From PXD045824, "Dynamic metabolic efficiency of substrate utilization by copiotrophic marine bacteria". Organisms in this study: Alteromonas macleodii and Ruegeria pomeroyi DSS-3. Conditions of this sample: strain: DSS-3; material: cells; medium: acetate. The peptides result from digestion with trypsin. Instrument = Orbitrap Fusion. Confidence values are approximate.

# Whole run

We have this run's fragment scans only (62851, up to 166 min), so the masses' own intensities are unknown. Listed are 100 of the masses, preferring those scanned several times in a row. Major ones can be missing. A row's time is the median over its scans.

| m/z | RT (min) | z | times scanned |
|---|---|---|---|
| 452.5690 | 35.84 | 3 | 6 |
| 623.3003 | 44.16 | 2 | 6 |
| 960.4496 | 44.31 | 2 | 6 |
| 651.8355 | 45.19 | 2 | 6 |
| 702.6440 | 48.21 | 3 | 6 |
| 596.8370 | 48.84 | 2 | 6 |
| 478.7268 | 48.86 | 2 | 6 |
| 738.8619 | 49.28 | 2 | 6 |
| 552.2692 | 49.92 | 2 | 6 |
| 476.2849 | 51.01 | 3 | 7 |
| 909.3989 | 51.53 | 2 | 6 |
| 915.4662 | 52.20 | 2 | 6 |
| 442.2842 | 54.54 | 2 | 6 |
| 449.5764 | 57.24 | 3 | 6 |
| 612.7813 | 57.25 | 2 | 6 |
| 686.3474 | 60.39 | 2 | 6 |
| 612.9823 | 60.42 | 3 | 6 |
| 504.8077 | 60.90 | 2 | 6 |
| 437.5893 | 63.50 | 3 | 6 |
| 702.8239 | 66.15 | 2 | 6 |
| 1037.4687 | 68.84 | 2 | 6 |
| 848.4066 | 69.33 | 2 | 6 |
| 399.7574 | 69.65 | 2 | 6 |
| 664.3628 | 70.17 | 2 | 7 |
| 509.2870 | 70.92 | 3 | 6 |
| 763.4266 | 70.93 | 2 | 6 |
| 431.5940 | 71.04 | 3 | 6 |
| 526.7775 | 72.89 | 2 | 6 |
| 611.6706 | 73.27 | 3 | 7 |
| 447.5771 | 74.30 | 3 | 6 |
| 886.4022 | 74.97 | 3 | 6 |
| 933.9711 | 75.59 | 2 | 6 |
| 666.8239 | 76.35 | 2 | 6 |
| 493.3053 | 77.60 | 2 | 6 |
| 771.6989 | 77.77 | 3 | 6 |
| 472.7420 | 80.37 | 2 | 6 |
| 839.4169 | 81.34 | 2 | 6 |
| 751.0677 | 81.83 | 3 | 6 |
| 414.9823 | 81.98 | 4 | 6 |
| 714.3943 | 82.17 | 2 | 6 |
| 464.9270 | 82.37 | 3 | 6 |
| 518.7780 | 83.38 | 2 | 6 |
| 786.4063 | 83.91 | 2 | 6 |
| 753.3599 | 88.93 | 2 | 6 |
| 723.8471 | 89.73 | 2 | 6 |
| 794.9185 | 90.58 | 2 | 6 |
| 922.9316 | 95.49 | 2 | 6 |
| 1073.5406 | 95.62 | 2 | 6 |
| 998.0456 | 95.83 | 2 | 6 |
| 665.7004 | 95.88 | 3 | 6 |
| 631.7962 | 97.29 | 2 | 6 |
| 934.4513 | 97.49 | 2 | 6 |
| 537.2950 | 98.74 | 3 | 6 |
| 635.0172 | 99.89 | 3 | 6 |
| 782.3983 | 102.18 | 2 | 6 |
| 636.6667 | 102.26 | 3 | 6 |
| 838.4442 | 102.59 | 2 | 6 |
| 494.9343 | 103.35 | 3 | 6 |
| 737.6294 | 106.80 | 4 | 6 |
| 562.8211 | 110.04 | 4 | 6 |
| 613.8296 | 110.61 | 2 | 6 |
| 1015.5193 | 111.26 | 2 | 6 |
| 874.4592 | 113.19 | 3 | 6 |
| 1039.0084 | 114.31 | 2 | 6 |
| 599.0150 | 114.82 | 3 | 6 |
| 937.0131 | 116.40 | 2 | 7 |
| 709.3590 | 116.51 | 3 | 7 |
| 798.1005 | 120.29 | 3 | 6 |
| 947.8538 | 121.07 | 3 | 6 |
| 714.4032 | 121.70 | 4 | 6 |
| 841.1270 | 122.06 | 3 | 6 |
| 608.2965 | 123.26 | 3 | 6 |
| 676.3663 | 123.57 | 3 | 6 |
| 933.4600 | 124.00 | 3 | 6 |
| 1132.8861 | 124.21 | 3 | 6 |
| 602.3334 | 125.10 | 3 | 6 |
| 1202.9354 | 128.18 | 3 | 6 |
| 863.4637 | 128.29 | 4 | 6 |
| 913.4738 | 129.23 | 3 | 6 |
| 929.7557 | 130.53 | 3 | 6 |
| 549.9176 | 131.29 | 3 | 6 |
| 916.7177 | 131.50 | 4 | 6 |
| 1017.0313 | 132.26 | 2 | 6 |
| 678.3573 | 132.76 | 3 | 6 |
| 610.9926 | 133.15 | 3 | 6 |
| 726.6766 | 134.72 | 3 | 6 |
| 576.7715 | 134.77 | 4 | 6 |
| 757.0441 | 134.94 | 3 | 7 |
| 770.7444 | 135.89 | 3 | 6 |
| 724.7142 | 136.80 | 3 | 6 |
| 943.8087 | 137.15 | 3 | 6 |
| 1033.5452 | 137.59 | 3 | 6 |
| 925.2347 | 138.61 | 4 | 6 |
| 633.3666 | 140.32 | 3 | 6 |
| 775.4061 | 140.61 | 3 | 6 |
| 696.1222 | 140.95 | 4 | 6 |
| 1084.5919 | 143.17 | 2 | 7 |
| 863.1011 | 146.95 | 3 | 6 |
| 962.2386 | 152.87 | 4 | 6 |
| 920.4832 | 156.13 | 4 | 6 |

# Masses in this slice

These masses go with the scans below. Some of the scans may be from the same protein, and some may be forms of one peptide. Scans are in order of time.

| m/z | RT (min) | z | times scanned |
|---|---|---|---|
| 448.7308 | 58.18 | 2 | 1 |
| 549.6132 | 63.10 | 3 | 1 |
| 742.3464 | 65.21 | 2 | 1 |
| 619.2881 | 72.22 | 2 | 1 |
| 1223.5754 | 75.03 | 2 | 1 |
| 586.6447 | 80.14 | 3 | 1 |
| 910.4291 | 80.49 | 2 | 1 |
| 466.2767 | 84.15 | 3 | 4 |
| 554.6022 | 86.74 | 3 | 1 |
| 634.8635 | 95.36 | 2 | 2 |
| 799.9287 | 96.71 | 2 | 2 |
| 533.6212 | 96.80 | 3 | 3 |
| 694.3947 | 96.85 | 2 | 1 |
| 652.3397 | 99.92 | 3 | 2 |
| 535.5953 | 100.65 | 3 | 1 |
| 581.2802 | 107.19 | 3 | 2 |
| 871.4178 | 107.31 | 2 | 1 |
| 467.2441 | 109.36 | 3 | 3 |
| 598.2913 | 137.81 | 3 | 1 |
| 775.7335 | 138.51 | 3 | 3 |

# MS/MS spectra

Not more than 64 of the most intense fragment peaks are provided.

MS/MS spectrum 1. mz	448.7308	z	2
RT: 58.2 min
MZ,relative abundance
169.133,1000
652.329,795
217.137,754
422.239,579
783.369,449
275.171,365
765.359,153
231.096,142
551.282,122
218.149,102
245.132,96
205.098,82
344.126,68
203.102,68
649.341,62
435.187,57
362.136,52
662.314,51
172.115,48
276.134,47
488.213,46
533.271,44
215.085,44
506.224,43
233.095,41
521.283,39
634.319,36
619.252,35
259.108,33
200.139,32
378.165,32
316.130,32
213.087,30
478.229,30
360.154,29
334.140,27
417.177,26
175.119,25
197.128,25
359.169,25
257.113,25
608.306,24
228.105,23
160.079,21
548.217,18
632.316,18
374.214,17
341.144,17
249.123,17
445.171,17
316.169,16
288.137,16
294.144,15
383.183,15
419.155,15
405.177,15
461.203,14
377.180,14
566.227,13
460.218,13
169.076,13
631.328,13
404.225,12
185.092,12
Assigned peaks:
m/z 218.149: y2 +AK
m/z 275.171: y3 +G
m/z 422.239: y4 +F
m/z 551.282: y5 +E
m/z 652.329: y6 +T
m/z 783.369: y7 +M
m/z 245.132: b2 +IM
m/z 200.139: y2-H2O
m/z 533.271: y5-H2O
m/z 634.319: y6-H2O
m/z 765.359: y7-H2O
m/z 383.183: y7-H2O++
m/z 217.137: a2
m/z 203.102: int TE-CO
m/z 205.098: int FG
m/z 213.087: int TE-H2O
m/z 215.085: int MT-H2O
m/z 231.096: int TE
m/z 233.095: int MT
m/z 276.134: int FGA
m/z 316.130: int EFG-H2O
m/z 334.140: int EFG
m/z 344.126: int MTE-H2O
m/z 360.154: int TEF-H2O
m/z 362.136: int MTE
m/z 378.165: int TEF
m/z 405.177: int EFGA
m/z 435.187: int TEFG
Best match: IMTEFGAK - 99%

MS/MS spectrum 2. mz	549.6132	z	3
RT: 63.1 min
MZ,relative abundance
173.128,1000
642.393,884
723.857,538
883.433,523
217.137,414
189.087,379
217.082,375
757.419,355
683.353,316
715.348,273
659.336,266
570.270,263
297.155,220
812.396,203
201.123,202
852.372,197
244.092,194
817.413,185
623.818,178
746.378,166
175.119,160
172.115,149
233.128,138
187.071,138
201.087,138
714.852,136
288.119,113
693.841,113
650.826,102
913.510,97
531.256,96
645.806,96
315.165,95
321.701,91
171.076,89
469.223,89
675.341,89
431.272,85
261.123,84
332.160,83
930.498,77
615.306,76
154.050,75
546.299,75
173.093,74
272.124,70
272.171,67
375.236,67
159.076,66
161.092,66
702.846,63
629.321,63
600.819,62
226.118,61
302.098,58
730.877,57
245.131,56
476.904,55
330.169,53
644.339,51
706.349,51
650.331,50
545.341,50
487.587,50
Assigned peaks:
m/z 175.119: y1 +R
m/z 272.171: y2 +P
m/z 623.818: y10++
m/z 659.336: y11++ +A
m/z 723.857: y12++ +E
m/z 201.123: b2 +SI
m/z 330.169: b3 +E
m/z 615.306: y10-NH3++
m/z 650.331: y11-H2O++
m/z 650.826: y11-NH3++
m/z 714.852: y12-H2O++
m/z 715.348: y12-NH3++
m/z 173.128: a2
Best match: SIEAFAEEEGRRPR - 90%
Probably mixed in: STPYAAQLAAEDAGRK, charge 3, m/z 550.28; its peaks: b2 189.087, y4 431.272, y5 546.299, y6 675.341, y7 746.378, y8 817.413, y9 930.498

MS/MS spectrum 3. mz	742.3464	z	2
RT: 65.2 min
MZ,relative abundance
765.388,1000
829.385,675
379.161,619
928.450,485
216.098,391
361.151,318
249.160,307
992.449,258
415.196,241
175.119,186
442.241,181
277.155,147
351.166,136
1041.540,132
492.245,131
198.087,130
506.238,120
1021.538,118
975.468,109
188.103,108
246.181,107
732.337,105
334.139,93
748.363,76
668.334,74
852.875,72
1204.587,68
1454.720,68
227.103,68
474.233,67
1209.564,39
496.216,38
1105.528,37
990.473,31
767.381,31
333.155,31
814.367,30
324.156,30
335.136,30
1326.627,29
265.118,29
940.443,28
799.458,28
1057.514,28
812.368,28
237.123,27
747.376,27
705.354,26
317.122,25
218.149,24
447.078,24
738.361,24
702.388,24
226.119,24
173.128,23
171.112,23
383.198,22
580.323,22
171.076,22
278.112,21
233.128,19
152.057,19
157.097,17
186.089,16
Assigned peaks:
m/z 175.119: y1 +R
m/z 506.238: y4 +PSM(ox)
m/z 732.337: y6 +PE
m/z 829.385: y7 +P
m/z 415.196: y7++
m/z 992.449: y8 +Y
m/z 1105.528: y9 +I
m/z 216.098: b2 +NT
m/z 379.161: b3 +Y
m/z 492.245: b4 +I
m/z 442.241: y4-CH4SO
m/z 668.334: y6-CH4SO
m/z 765.388: y7-CH4SO
m/z 383.198: y7-CH4SO++
m/z 928.450: y8-CH4SO
m/z 1041.540: y9-CH4SO
m/z 198.087: b2-H2O
m/z 361.151: b3-H2O
m/z 474.233: b4-H2O
m/z 188.103: a2
m/z 351.166: a3
m/z 227.103: int PE
m/z 237.123: int TY-CO
m/z 249.160: int YI-CO
m/z 265.118: int TY
m/z 277.155: int YI
m/z 324.156: int PPE
Best match: NTYIYPPEPSM(ox)R - 99%

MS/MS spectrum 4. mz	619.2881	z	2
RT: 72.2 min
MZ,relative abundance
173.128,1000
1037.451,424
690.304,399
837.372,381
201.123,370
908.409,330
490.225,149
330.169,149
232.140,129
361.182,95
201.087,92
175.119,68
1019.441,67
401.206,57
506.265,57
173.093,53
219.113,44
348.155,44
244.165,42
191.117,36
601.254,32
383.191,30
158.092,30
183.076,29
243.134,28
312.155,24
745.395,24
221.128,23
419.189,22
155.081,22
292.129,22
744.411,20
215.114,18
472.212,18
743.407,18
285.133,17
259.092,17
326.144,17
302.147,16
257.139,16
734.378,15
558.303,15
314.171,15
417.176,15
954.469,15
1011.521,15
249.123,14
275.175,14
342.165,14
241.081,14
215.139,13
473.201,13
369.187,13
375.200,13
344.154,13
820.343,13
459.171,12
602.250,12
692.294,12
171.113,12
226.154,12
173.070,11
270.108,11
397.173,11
Compared with scan 2, the neutral mass is about 409.26 Da lighter. Shared peaks include scan 2's b2, b3 and y1. Shifted by that mass, divided by the ion's charge: scan 2's y10++ to 419.189 (y7++ here).
Assigned peaks:
m/z 175.119: y1 +R
m/z 232.140: y2 +G
m/z 361.182: y3 +E
m/z 490.225: y4 +E
m/z 690.304: y6 +AE
m/z 837.372: y7 +F
m/z 419.189: y7++
m/z 908.409: y8 +A
m/z 1037.451: y9 +E
m/z 201.123: b2 +SI
m/z 330.169: b3 +E
m/z 401.206: b4 +A
m/z 158.092: y1-NH3
m/z 215.114: y2-NH3
m/z 344.154: y3-NH3
m/z 472.212: y4-H2O
m/z 473.201: y4-NH3
m/z 601.254: y5-H2O
m/z 820.343: y7-NH3
m/z 1019.441: y9-H2O
m/z 312.155: b3-H2O
m/z 383.191: b4-H2O
m/z 173.128: a2
m/z 173.093: int EA-CO
m/z 183.076: int EA-H2O
m/z 191.117: int AF-CO
m/z 201.087: int EA
m/z 215.139: int IE-CO
m/z 219.113: int AF
m/z 241.081: int EE-H2O
m/z 243.134: int IE
m/z 259.092: int EE
m/z 314.171: int IEA
m/z 348.155: int EAF
m/z 459.171: int AEEE
Best match: SIEAFAEEEGR - 99%

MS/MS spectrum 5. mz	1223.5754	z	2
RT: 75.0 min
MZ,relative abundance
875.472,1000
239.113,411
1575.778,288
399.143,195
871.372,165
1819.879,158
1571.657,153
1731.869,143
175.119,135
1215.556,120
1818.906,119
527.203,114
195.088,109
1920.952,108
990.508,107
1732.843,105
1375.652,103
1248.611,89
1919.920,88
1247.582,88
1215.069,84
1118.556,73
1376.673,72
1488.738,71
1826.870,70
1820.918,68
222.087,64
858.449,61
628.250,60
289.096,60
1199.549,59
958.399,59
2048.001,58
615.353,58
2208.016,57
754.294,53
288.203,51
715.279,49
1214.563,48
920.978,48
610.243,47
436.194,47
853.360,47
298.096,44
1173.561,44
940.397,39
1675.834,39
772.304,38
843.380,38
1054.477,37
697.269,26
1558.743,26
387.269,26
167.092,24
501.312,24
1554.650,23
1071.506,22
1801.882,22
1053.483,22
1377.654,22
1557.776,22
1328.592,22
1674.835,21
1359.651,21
Assigned peaks:
m/z 175.119: y1 +R
m/z 288.203: y2 +I
m/z 387.269: y3 +V
m/z 501.312: y4 +N
m/z 615.353: y5 +N
m/z 875.472: y7 +PY
m/z 990.508: y8 +D
m/z 1118.556: y9 +Q
m/z 1247.582: y10 +E
m/z 1375.652: y11 +Q
m/z 1488.738: y12 +L
m/z 1575.778: y13 +S
m/z 1674.835: y14 +V
m/z 1731.869: y15 +G
m/z 1818.906: y16 +S
m/z 1919.920: y17 +T
m/z 2048.001: y18 +Q
m/z 2208.016: y19 +C(cam)
m/z 239.113: b2 +TH
m/z 399.143: b3 +C(cam)
m/z 527.203: b4 +Q
m/z 628.250: b5 +T
m/z 715.279: b6 +S
m/z 772.304: b7 +G
m/z 871.372: b8 +V
m/z 958.399: b9 +S
m/z 1071.506: b10 +L
m/z 1199.549: b11 +Q
m/z 1328.592: b12 +E
m/z 1571.657: b14 +QD
m/z 858.449: y7-NH3
m/z 1557.776: y13-H2O
m/z 1558.743: y13-NH3
m/z 1801.882: y16-NH3
m/z 610.243: b5-H2O
m/z 697.269: b6-H2O
m/z 754.294: b7-H2O
m/z 853.360: b8-H2O
m/z 940.397: b9-H2O
m/z 1053.483: b10-H2O
m/z 1054.477: b10-NH3
m/z 1554.650: b14-NH3
m/z 843.380: a8
m/z 1214.563: prec-H2O++
m/z 1215.069: prec-NH3++
m/z 289.096: int C(cam)Q
m/z 298.096: int HC(cam)
m/z 1675.834: y14 M+1
Best match: THC(cam)QTSGVSLQEQDPYNNVIR - 99%

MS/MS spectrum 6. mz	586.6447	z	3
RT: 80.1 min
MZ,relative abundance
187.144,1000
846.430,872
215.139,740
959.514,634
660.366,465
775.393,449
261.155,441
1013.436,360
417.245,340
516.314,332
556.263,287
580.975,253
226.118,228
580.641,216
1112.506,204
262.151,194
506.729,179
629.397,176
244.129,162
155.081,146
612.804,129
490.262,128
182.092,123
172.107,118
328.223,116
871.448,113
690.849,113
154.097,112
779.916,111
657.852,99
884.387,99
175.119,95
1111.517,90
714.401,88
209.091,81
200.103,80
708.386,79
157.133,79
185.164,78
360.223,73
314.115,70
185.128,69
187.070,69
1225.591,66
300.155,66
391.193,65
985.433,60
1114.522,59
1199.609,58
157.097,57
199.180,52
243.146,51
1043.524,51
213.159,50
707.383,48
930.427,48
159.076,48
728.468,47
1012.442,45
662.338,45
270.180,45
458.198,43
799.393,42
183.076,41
Assigned peaks:
m/z 261.155: y2 +NK
m/z 360.223: y3 +V
m/z 417.245: y4 +G
m/z 516.314: y5 +V
m/z 629.397: y6 +I
m/z 728.468: y7 +V
m/z 657.852: y12++
m/z 714.401: y13++ +I
m/z 779.916: y14++ +M
m/z 200.103: b2 +QA
m/z 243.146: y2-H2O
m/z 244.129: y2-NH3
m/z 182.092: b2-H2O
m/z 183.076: b2-NH3
m/z 314.115: b3-NH3
m/z 884.387: b8-NH3
m/z 1012.442: b9-H2O
m/z 1013.436: b9-NH3
m/z 506.729: b9-H2O++
m/z 1111.517: b10-H2O
m/z 1112.506: b10-NH3
m/z 556.263: b10-H2O++
m/z 1225.591: b11-NH3
m/z 612.804: b11-H2O++
m/z 662.338: b12-H2O++
m/z 690.849: b13-H2O++
m/z 172.107: a2
m/z 580.641: prec-H2O+++
m/z 580.975: prec-NH3+++
m/z 270.180: int IVG
m/z 458.198: int DRGE
Best match: QAMIDRGEEVIVGVNK - 99%

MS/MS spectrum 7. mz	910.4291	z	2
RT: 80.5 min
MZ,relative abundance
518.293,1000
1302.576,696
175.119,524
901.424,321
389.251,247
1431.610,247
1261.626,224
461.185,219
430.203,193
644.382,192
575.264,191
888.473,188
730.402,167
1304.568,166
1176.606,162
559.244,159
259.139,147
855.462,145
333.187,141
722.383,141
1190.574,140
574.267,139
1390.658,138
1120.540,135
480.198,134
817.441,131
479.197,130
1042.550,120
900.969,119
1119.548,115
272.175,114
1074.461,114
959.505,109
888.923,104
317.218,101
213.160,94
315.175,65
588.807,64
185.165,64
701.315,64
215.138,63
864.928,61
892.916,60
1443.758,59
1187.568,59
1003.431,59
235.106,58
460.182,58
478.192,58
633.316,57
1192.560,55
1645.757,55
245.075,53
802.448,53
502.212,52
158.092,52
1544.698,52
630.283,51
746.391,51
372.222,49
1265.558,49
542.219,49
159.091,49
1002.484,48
Assigned peaks:
m/z 175.119: y1 +R
m/z 389.251: y3 +LT
m/z 518.293: y4 +E
m/z 633.316: y5 +D
m/z 746.391: y6 +L
m/z 817.441: y7 +A
m/z 888.473: y8 +A
m/z 959.505: y9 +A
m/z 1119.548: y10 +C(cam)
m/z 1190.574: y11 +A
m/z 1261.626: y12 +A
m/z 1390.658: y13 +E
m/z 315.175: b3 +ASR
m/z 430.203: b4 +D
m/z 559.244: b5 +E
m/z 630.283: b6 +A
m/z 701.315: b7 +A
m/z 1003.431: b10 +C(cam)AA
m/z 502.212: b10++
m/z 1074.461: b11 +A
m/z 1187.568: b12 +L
m/z 1302.576: b13 +D
m/z 1431.610: b14 +E
m/z 1544.698: b15 +L
m/z 1645.757: b16 +T
m/z 158.092: y1-NH3
m/z 259.139: y2-NH3
m/z 372.222: y3-NH3
m/z 542.219: b5-NH3
m/z 901.424: prec-H2O++
m/z 215.138: int LT
m/z 245.075: int DE
Best match: ASRDEAAC(cam)AAALDELTR - 99%

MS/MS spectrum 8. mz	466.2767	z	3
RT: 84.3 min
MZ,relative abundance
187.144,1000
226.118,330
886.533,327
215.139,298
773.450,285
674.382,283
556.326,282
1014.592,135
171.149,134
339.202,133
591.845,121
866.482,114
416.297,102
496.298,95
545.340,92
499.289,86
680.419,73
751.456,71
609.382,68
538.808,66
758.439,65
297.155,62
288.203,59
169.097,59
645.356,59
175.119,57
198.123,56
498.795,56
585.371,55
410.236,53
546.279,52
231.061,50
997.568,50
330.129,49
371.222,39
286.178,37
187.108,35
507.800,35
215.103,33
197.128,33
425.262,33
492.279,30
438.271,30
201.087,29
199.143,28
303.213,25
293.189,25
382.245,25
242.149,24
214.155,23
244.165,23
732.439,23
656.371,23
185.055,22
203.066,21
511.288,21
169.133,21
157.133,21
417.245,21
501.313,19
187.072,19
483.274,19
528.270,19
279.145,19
Assigned peaks:
m/z 303.213: y2 +RK
m/z 416.297: y3 +L
m/z 545.340: y4 +E
m/z 674.382: y5 +E
m/z 773.450: y6 +V
m/z 886.533: y7 +L
m/z 1014.592: y8 +Q
m/z 507.800: y8++
m/z 556.326: y9++ +P
m/z 371.222: y9+++
m/z 591.845: y10++ +A
m/z 215.139: b2 +TL
m/z 286.178: b3 +A
m/z 511.288: b5 +PQ
m/z 656.371: y5-H2O
m/z 997.568: y8-NH3
m/z 498.795: y8-H2O++
m/z 499.289: y8-NH3++
m/z 197.128: b2-H2O
m/z 187.144: a2
m/z 169.097: int AP
m/z 198.123: int PQ-CO
m/z 214.155: int QL-CO
m/z 226.118: int PQ
m/z 242.149: int QL
m/z 297.155: int APQ
m/z 339.202: int PQL
m/z 410.236: int LAPQ
m/z 438.271: int PQLV
Best match: TLAPQLVEELRK - 99%
Probably mixed in: VVDDVDAAIAHIR, charge 3, m/z 465.25; its peaks: y1 175.119, b2 199.143, y2 288.203, y3 425.262, y4 496.298, y5 609.382, y6 680.419, y7 751.456, y8 866.482

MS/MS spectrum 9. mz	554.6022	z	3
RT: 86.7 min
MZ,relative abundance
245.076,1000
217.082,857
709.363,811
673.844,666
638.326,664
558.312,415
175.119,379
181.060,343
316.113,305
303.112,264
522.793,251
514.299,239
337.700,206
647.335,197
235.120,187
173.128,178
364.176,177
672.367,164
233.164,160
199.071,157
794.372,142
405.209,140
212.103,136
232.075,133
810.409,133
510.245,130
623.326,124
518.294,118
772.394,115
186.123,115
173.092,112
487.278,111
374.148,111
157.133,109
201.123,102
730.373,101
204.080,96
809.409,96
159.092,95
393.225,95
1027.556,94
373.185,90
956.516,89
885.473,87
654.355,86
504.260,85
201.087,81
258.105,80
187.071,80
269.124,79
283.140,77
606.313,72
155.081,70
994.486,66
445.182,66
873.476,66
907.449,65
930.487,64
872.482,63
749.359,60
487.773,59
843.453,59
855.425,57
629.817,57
Assigned peaks:
m/z 175.119: y1 +R
m/z 337.700: y5++
m/z 487.278: y8++ +ALD
m/z 522.793: y9++ +A
m/z 558.312: y10++ +A
m/z 638.326: y11++ +C(cam)
m/z 673.844: y12++ +A
m/z 709.363: y13++ +A
m/z 245.076: b2 +DE
m/z 316.113: b3 +A
m/z 772.394: y6-NH3
m/z 885.473: y7-NH3
m/z 956.516: y8-NH3
m/z 1027.556: y9-NH3
m/z 629.817: y11-NH3++
m/z 217.082: a2
m/z 173.092: int EA-CO
m/z 201.087: int EA
m/z 204.080: int AC(cam)-CO
m/z 232.075: int AC(cam)
m/z 303.112: int AAC(cam)
m/z 374.148: int AAC(cam)A
Best match: DEAAC(cam)AAALDELTRR - 99%
Probably mixed in: HPFQLYSLGTPNGVK, charge 3, m/z 553.29; its peaks: b2 235.120, b4 510.245, y5 514.299, b5 623.326, y7 672.367, y9 872.482

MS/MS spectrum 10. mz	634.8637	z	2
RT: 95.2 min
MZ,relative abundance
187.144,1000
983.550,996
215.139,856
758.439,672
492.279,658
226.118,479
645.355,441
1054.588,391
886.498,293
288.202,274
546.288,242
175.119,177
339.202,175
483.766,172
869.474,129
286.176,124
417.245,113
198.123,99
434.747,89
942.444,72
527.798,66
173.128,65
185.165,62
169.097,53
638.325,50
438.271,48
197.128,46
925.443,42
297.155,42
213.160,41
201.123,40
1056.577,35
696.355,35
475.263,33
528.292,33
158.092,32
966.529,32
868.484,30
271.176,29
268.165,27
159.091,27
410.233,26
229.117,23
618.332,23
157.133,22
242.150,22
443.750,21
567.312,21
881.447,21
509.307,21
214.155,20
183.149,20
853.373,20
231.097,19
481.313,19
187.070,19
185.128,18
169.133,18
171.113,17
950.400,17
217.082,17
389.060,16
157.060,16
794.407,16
Compared with scan 8, this peptide measures about 128.10 Da lighter. The peaks in common include scan 8's b2 and b3. Moved by the same mass: that scan's y2 to 175.119 (y1 here), y3 to 288.202 (y2 here), y4 to 417.245 (y3 here), y5 to 546.288 (y4 here), y6 to 645.355 (y5 here).
Assigned peaks:
m/z 175.119: y1 +R
m/z 288.202: y2 +L
m/z 417.245: y3 +E
m/z 546.288: y4 +E
m/z 645.355: y5 +V
m/z 758.439: y6 +L
m/z 886.498: y7 +Q
m/z 443.750: y7++
m/z 983.550: y8 +P
m/z 492.279: y8++
m/z 1054.588: y9 +A
m/z 527.798: y9++
m/z 215.139: b2 +TL
m/z 286.176: b3 +A
m/z 158.092: y1-NH3
m/z 271.176: y2-NH3
m/z 868.484: y7-H2O
m/z 869.474: y7-NH3
m/z 434.747: y7-H2O++
m/z 966.529: y8-NH3
m/z 483.766: y8-NH3++
m/z 197.128: b2-H2O
m/z 268.165: b3-H2O
m/z 187.144: a2
m/z 157.133: int LA-CO
m/z 169.097: int AP
m/z 185.128: int LA
m/z 185.165: int LV-CO
m/z 198.123: int PQ-CO
m/z 201.123: int VE-CO
m/z 213.160: int LV
m/z 214.155: int QL-CO
m/z 226.118: int PQ
m/z 229.117: int VE
m/z 242.150: int QL
m/z 297.155: int APQ
m/z 339.202: int PQL
m/z 438.271: int PQLV
m/z 567.312: int PQLVE
m/z 696.355: int PQLVEE
Best match: TLAPQLVEELR - 99%

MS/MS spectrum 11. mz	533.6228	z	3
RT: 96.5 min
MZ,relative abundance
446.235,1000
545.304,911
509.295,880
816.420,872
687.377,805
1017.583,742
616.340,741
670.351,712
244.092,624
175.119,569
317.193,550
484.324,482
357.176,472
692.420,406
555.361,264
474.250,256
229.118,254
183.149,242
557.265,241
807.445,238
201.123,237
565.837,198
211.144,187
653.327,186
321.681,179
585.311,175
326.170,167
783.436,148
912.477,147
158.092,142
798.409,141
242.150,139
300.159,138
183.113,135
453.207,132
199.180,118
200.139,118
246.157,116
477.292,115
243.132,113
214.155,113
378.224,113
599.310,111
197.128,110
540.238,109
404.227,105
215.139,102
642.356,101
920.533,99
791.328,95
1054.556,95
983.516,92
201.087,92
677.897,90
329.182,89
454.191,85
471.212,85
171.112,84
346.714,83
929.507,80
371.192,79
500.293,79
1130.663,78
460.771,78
Assigned peaks:
m/z 175.119: y1 +R
m/z 246.157: y2 +A
m/z 317.193: y3 +A
m/z 446.235: y4 +E
m/z 545.304: y5 +V
m/z 616.340: y6 +A
m/z 687.377: y7 +A
m/z 816.420: y8 +E
m/z 929.507: y9 +L
m/z 200.139: b2 +AK
m/z 329.182: b3 +E
m/z 557.265: b6 +GGN
m/z 670.351: b7 +L
m/z 783.436: b8 +L
m/z 912.477: b9 +E
m/z 983.516: b10 +A
m/z 1054.556: b11 +A
m/z 158.092: y1-NH3
m/z 599.310: y6-NH3
m/z 300.159: y6-NH3++
m/z 798.409: y8-H2O
m/z 183.113: b2-NH3
m/z 540.238: b6-NH3
m/z 653.327: b7-NH3
m/z 642.356: a7
m/z 171.112: int AV
m/z 201.087: int EA
m/z 201.123: int VE-CO
m/z 215.139: int LE-CO
m/z 229.118: int VE
m/z 242.150: int AAV
m/z 243.132: int LE
m/z 244.092: int EGG
m/z 371.192: int EAAV
Best match: AKEGGNLLEAAVEAAR - 99%

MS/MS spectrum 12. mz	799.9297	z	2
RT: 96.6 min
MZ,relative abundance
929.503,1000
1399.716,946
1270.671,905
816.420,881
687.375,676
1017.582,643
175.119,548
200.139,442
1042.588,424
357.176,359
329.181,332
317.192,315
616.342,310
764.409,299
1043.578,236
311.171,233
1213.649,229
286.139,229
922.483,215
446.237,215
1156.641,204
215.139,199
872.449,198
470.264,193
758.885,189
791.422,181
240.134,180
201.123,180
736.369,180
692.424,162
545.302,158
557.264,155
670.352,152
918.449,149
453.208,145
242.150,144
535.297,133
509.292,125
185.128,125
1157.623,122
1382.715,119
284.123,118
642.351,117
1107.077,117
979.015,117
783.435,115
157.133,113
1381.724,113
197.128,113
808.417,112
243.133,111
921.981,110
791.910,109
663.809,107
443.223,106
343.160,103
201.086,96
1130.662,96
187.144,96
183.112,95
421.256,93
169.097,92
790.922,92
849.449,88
Same neutral mass as scan 11, in a different charge state and at about the same time. Recurring here: scan 11's y1, y3, y4, y5, y6, y7, y8 and y9.
Assigned peaks:
m/z 175.119: y1 +R
m/z 317.192: y3 +AA
m/z 446.237: y4 +E
m/z 545.302: y5 +V
m/z 616.342: y6 +A
m/z 687.375: y7 +A
m/z 816.420: y8 +E
m/z 929.503: y9 +L
m/z 1042.588: y10 +L
m/z 1156.641: y11 +N
m/z 1213.649: y12 +G
m/z 1270.671: y13 +G
m/z 1399.716: y14 +E
m/z 764.409: y15++ +K
m/z 200.139: b2 +AK
m/z 329.181: b3 +E
m/z 443.223: b5 +GG
m/z 557.264: b6 +N
m/z 670.352: b7 +L
m/z 783.435: b8 +L
m/z 183.112: b2-NH3
m/z 311.171: b3-H2O
m/z 790.922: prec-H2O++
m/z 791.422: prec-NH3++
m/z 201.086: int EA
m/z 215.139: int LE-CO
m/z 242.150: int AAV
m/z 243.133: int LE
Best match: AKEGGNLLEAAVEAAR - 99%

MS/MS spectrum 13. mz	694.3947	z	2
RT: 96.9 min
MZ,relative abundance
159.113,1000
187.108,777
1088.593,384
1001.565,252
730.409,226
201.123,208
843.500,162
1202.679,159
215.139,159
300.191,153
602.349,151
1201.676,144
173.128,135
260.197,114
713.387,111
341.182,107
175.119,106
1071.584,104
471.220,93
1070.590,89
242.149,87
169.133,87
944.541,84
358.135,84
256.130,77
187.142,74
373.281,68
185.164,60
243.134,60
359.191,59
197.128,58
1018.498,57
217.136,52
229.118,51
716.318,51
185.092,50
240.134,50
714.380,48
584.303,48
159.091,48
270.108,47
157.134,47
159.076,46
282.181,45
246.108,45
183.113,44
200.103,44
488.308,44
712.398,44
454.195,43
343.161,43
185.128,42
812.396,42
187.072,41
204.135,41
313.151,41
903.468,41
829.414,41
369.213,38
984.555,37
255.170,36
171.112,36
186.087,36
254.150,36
Assigned peaks:
m/z 260.197: y2 +LK
m/z 373.281: y3 +I
m/z 488.308: y4 +D
m/z 602.349: y5 +N
m/z 730.409: y6 +Q
m/z 843.500: y7 +I
m/z 944.541: y8 +T
m/z 1001.565: y9 +G
m/z 1088.593: y10 +S
m/z 1201.676: y11 +L
m/z 187.108: b2 +SV
m/z 300.191: b3 +L
m/z 712.398: y6-H2O
m/z 713.387: y6-NH3
m/z 1070.590: y10-H2O
m/z 282.181: b3-H2O
m/z 369.213: b4-H2O
m/z 159.113: a2
m/z 159.076: int GT
m/z 173.128: int LS-CO
m/z 183.113: int LS-H2O
m/z 187.142: int TI-CO
m/z 197.128: int TI-H2O
m/z 201.123: int LS
m/z 215.139: int TI
m/z 229.118: int DI
m/z 242.149: int IQ
m/z 246.108: int SGT
m/z 343.161: int NDI
m/z 358.135: int QND
m/z 359.191: int LSGT
m/z 471.220: int IQND
m/z 1071.584: y10-H2O M+1
m/z 1202.679: y11 M+1
Best match: SVLSGTIQNDILK - 99%

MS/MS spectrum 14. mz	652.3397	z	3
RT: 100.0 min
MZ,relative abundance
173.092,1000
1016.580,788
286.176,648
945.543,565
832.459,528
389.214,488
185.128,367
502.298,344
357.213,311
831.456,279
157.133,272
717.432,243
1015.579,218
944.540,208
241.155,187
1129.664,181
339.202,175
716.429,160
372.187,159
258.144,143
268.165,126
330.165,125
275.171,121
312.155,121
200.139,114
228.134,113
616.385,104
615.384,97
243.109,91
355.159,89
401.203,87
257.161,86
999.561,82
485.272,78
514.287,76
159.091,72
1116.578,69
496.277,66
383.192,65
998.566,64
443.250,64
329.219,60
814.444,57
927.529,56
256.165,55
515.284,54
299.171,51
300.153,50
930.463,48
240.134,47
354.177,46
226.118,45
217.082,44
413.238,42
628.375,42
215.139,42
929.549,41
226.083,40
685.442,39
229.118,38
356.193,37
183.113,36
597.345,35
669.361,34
Assigned peaks:
m/z 597.345: y5
m/z 1116.578: y10
m/z 228.134: b2 +NL
m/z 299.171: b3 +A
m/z 200.139: a2
Best match: NLAAGQQGVSVAFDLATHR - 90%
Probably mixed in: TAIALDTILNQK, charge 2, m/z 650.88; its peaks: b2 173.092, y2 275.171, b3 286.176, b4 357.213, y3 389.214, y4 502.298, y5 615.384, y6 716.429, y7 831.456, y8 944.540, y9 1015.579

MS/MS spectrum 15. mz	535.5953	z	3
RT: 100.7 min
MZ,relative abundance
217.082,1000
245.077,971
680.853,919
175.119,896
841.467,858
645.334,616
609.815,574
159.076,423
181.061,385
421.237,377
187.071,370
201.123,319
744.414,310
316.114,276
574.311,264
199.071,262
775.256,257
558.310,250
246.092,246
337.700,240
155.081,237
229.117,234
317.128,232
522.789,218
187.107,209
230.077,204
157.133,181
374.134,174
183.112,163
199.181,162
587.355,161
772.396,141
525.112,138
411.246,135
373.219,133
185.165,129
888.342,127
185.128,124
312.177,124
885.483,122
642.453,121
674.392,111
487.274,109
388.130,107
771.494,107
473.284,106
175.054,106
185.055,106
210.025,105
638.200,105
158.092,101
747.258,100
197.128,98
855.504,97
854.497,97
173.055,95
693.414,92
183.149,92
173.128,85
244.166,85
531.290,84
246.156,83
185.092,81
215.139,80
Against scan 9, this peptide measures about 57.02 Da lighter. The peaks in common include scan 9's b2, b3, y1, y5++, y8++, y9++ and y10++. Moved by the same mass, divided by the ion's charge: scan 9's y11++ to 609.815, y12++ to 645.334, y13++ to 680.853.
Assigned peaks:
m/z 175.119: y1 +R
m/z 674.392: y5
m/z 337.700: y5++
m/z 487.274: y8++ +ALD
m/z 522.789: y9++ +A
m/z 558.310: y10++ +A
m/z 609.815: y11++ +C
m/z 645.334: y12++ +A
m/z 680.853: y13++ +A
m/z 245.077: b2 +DE
m/z 316.114: b3 +A
m/z 158.092: y1-NH3
m/z 772.396: y6-NH3
m/z 885.483: y7-NH3
m/z 217.082: a2
m/z 157.133: int AL-CO
m/z 175.054: int AC
m/z 185.128: int AL
m/z 197.128: int LT-H2O
m/z 201.123: int LD-CO
m/z 215.139: int LT
m/z 229.117: int LD
m/z 246.092: int AAC
m/z 317.128: int AACA
Best match: DEAACAAALDELTRR - 99%

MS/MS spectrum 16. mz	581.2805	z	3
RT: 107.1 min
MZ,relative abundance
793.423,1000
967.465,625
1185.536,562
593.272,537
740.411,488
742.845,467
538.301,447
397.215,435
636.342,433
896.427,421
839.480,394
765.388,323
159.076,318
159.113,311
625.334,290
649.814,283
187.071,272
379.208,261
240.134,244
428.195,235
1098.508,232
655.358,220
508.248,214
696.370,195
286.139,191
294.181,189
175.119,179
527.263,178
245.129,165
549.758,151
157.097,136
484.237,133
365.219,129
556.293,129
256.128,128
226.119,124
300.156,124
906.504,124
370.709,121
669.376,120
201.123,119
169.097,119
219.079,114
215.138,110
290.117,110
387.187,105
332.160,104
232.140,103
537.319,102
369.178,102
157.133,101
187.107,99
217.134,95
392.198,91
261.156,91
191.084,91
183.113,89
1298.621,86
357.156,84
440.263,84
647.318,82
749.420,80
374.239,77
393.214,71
Assigned peaks:
m/z 175.119: y1 +R
m/z 232.140: y2 +G
m/z 379.208: y3 +F
m/z 508.248: y4 +E
m/z 636.342: y5 +K
m/z 765.388: y6 +E
m/z 896.427: y7 +M
m/z 967.465: y8 +A
m/z 484.237: y8++
m/z 1098.508: y9 +M
m/z 549.758: y9++
m/z 1185.536: y10 +S
m/z 593.272: y10++
m/z 1298.621: y11 +I
m/z 649.814: y11++
m/z 742.845: y13++ +GE
m/z 159.076: b2 +AS
m/z 240.134: b3-H2O
m/z 157.097: int VG
m/z 159.113: int SV-CO
m/z 169.097: int SV-H2O
m/z 183.113: int IS-H2O
m/z 187.071: int GE
m/z 187.107: int SV
m/z 191.084: int SM-CO
m/z 201.123: int IS
m/z 219.079: int SM
m/z 286.139: int VGE
m/z 290.117: int SMA
m/z 300.156: int GEI
m/z 332.160: int ISM
m/z 369.178: int EKE-H2O
m/z 387.187: int EKE
Best match: ASVGEISMAMEKEFGR - 99%

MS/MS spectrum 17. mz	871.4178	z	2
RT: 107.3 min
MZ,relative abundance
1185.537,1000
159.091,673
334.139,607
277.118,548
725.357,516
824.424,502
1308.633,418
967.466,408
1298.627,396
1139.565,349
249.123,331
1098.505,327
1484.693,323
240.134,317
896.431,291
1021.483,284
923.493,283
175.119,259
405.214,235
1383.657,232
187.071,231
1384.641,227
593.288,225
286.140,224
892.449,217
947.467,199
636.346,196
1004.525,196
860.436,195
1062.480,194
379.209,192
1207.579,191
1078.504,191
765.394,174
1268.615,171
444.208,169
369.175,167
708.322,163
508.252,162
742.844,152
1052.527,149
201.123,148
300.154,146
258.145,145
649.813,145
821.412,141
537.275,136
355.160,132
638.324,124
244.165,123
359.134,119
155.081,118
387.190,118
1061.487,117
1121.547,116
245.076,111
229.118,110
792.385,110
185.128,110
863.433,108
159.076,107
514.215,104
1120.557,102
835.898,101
The same neutral mass as scan 16, in a different charge state and at about the same time. Recurring here: that scan's y6, y7, y8, y9, y10, y11, y11++ and y13++.
Assigned peaks:
m/z 175.119: y1 +R
m/z 379.209: y3 +FG
m/z 508.252: y4 +E
m/z 636.346: y5 +K
m/z 765.394: y6 +E
m/z 896.431: y7 +M
m/z 967.466: y8 +A
m/z 1098.505: y9 +M
m/z 1185.537: y10 +S
m/z 1298.627: y11 +I
m/z 649.813: y11++
m/z 1484.693: y13 +GE
m/z 742.844: y13++
m/z 792.385: y14++ +V
m/z 835.898: y15++ +S
m/z 159.076: b2 +AS
m/z 258.145: b3 +V
m/z 444.208: b5 +GE
m/z 240.134: b3-H2O
m/z 286.140: int VGE
m/z 300.154: int GEI
m/z 369.175: int EKE-H2O
m/z 387.190: int EKE
m/z 405.214: int KEF
Best match: ASVGEISMAMEKEFGR - 99%
Probably mixed in: FEGVTSVEALDDMTVK, charge 2, m/z 870.92; its peaks: b2 277.118, b3 334.139, y6 708.322, y7 821.412, y8 892.449, y9 1021.483, y10 1120.557, y12 1308.633

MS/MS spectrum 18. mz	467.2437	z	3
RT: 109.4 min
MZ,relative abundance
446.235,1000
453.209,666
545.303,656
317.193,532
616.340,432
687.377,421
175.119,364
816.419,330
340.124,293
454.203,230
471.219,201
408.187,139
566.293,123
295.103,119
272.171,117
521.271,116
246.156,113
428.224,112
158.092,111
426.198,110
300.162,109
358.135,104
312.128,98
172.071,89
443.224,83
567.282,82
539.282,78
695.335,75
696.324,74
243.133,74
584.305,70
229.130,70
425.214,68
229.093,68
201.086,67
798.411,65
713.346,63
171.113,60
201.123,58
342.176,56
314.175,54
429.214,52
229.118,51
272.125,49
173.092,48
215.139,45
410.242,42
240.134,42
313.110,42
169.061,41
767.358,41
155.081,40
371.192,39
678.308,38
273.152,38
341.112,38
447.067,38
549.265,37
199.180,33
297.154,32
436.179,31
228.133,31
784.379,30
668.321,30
Against scan 12, this peptide measures about 199.14 Da lighter. The peaks in common include scan 12's y1, y3, y4, y5, y6, y7 and y8. Shifted by that mass: that scan's b6 to 358.135 (b4 here), b7 to 471.219 (b5 here), b8 to 584.305 (b6 here).
Assigned peaks:
m/z 175.119: y1 +R
m/z 246.156: y2 +A
m/z 317.193: y3 +A
m/z 446.235: y4 +E
m/z 545.303: y5 +V
m/z 273.152: y5++
m/z 616.340: y6 +A
m/z 687.377: y7 +A
m/z 816.419: y8 +E
m/z 358.135: b4
m/z 471.219: b5 +L
m/z 584.305: b6 +L
m/z 713.346: b7 +E
m/z 784.379: b8 +A
m/z 158.092: y1-NH3
m/z 229.130: y2-NH3
m/z 428.224: y4-H2O
m/z 798.411: y8-H2O
m/z 169.061: b2-H2O
m/z 340.124: b4-H2O
m/z 341.112: b4-NH3
m/z 453.209: b5-H2O
m/z 566.293: b6-H2O
m/z 567.282: b6-NH3
m/z 695.335: b7-H2O
m/z 696.324: b7-NH3
m/z 767.358: b8-NH3
m/z 443.224: a5
m/z 171.113: int AV
m/z 172.071: int GN
m/z 173.092: int EA-CO
m/z 201.086: int EA
m/z 201.123: int VE-CO
m/z 215.139: int LE-CO
m/z 228.133: int NL
m/z 229.093: int GGN
m/z 229.118: int VE
m/z 243.133: int LE
m/z 272.125: int EAA
m/z 342.176: int GGNL
m/z 371.192: int EAAV
Best match: EGGNLLEAAVEAAR - 99%

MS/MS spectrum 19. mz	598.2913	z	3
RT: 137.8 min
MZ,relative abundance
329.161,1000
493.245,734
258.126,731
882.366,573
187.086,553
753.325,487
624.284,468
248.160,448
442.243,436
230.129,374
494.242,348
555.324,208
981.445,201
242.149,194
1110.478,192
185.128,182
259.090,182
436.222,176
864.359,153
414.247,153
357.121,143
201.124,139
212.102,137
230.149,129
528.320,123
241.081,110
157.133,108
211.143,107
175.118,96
Assigned peaks:
m/z 248.160: y2 +TK
m/z 436.222: y4 +GM
m/z 493.245: y5 +G
m/z 624.284: y6 +M
m/z 753.325: y7 +E
m/z 882.366: y8 +E
m/z 981.445: y9 +V
m/z 1110.478: y10 +E
m/z 258.126: b2 +AW
m/z 329.161: b3 +A
m/z 442.243: b4 +L
m/z 555.324: b5 +I
m/z 230.149: y2-H2O
m/z 864.359: y8-H2O
m/z 230.129: a2
m/z 414.247: a4
m/z 157.133: int AL-CO
m/z 185.128: int AL
m/z 241.081: int EE-H2O
m/z 242.149: int IQ
m/z 259.090: int EE
Best match: AWALIQEVEEMGGMTK - 99%

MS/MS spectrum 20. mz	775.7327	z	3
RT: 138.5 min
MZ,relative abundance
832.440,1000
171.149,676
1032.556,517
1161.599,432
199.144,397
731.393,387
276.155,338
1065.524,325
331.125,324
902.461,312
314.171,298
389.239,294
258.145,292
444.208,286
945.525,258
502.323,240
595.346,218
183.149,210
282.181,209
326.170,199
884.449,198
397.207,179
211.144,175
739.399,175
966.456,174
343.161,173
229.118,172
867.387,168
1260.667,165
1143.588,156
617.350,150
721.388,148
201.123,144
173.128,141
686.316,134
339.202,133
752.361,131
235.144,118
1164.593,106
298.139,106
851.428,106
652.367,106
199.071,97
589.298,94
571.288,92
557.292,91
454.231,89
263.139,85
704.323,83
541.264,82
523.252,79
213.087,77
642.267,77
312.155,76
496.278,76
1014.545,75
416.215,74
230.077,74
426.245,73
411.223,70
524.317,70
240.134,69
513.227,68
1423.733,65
Assigned peaks:
m/z 276.155: y2 +EK
m/z 389.239: y3 +I
m/z 502.323: y4 +L
m/z 617.350: y5 +D
m/z 731.393: y6 +N
m/z 832.440: y7 +T
m/z 945.525: y8 +L
m/z 1032.556: y9 +S
m/z 1161.599: y10 +E
m/z 1260.667: y11 +V
m/z 1423.733: y12 +Y
m/z 199.144: b2 +VV
m/z 314.171: b3 +D
m/z 411.223: b4 +P
m/z 595.346: b6 +LA
m/z 652.367: b7 +G
m/z 739.399: b8 +S
m/z 902.461: b9 +Y
m/z 1065.524: b10 +Y
m/z 1164.593: b11 +V
m/z 258.145: y2-H2O
m/z 1014.545: y9-H2O
m/z 1143.588: y10-H2O
m/z 721.388: b8-H2O
m/z 884.449: b9-H2O
m/z 171.149: a2
m/z 173.128: int SL-CO
m/z 183.149: int PL-CO
m/z 201.123: int SL
m/z 211.144: int PL
m/z 213.087: int DP
m/z 229.118: int VE
m/z 230.077: int ND
m/z 235.144: int YV-CO
m/z 263.139: int YV
m/z 282.181: int PLA
m/z 312.155: int VDP
m/z 326.170: int DPL
m/z 331.125: int TND
m/z 339.202: int PLAG
m/z 343.161: int NDL
m/z 397.207: int DPLA
m/z 416.215: int SLTN
m/z 444.208: int LTND
m/z 589.298: int PLAGSY
Best match: VVDPLAGSYYVESLTNDLIEK - 99%

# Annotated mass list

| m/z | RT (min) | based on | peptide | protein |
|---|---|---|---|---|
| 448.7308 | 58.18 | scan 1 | IMTEFGAK | Methylmalonyl-CoA mutase (Q5LUE9) |
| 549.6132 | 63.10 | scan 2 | SIEAFAEEEGRRPR | Methylmalonyl-CoA mutase (Q5LUE9) |
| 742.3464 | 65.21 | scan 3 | NTYIYPPEPSM(ox)R | Methylmalonyl-CoA mutase (Q5LUE9) |
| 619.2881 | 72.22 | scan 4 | SIEAFAEEEGR | Methylmalonyl-CoA mutase (Q5LUE9) |
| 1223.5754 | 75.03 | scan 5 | THC(cam)QTSGVSLQEQDPYNNVIR | Methylmalonyl-CoA mutase (Q5LUE9) |
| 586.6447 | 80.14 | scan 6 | QAMIDRGEEVIVGVNK | Methylmalonyl-CoA mutase (Q5LUE9) |
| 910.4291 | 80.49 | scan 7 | ASRDEAAC(cam)AAALDELTR | Methylmalonyl-CoA mutase (Q5LUE9) |
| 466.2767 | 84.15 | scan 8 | TLAPQLVEELRK | Methylmalonyl-CoA mutase (Q5LUE9) |
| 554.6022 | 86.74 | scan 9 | DEAAC(cam)AAALDELTRR | Methylmalonyl-CoA mutase (Q5LUE9) |
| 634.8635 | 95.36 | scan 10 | TLAPQLVEELR | Methylmalonyl-CoA mutase (Q5LUE9) |
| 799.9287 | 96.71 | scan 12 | AKEGGNLLEAAVEAAR | Methylmalonyl-CoA mutase (Q5LUE9) |
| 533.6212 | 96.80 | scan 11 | AKEGGNLLEAAVEAAR | Methylmalonyl-CoA mutase (Q5LUE9) |
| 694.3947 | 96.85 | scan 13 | SVLSGTIQNDILK | Methylmalonyl-CoA mutase (Q5LUE9) |
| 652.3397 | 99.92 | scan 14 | NLAAGQQGVSVAFDLATHR | Methylmalonyl-CoA mutase (Q5LUE9) |
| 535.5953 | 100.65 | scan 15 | DEAACAAALDELTRR | Methylmalonyl-CoA mutase (Q5LUE9) |
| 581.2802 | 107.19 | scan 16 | ASVGEISMAMEKEFGR | Methylmalonyl-CoA mutase (Q5LUE9) |
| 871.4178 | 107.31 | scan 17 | ASVGEISMAMEKEFGR | Methylmalonyl-CoA mutase (Q5LUE9) |
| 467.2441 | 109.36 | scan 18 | EGGNLLEAAVEAAR | Methylmalonyl-CoA mutase (Q5LUE9) |
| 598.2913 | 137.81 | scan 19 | AWALIQEVEEMGGMTK | Methylmalonyl-CoA mutase (Q5LUE9) |
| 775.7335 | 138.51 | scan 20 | VVDPLAGSYYVESLTNDLIEK | Methylmalonyl-CoA mutase (Q5LUE9) |

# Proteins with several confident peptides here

- Scans 1, 2, 3, 4, 5, 6, 7, 8, 9, 10, 11, 12, 13, 14, 15, 16, 17, 18, 19 and 20: 17 peptides of Methylmalonyl-CoA mutase (SPO1105, Q5LUE9). These scans cover residues 92-110, 177-189, 195-206, 298-305, 314-334, 386-422, 441-456, 488-521, 524-539, 567-580 and 644-655 of its 709 residues.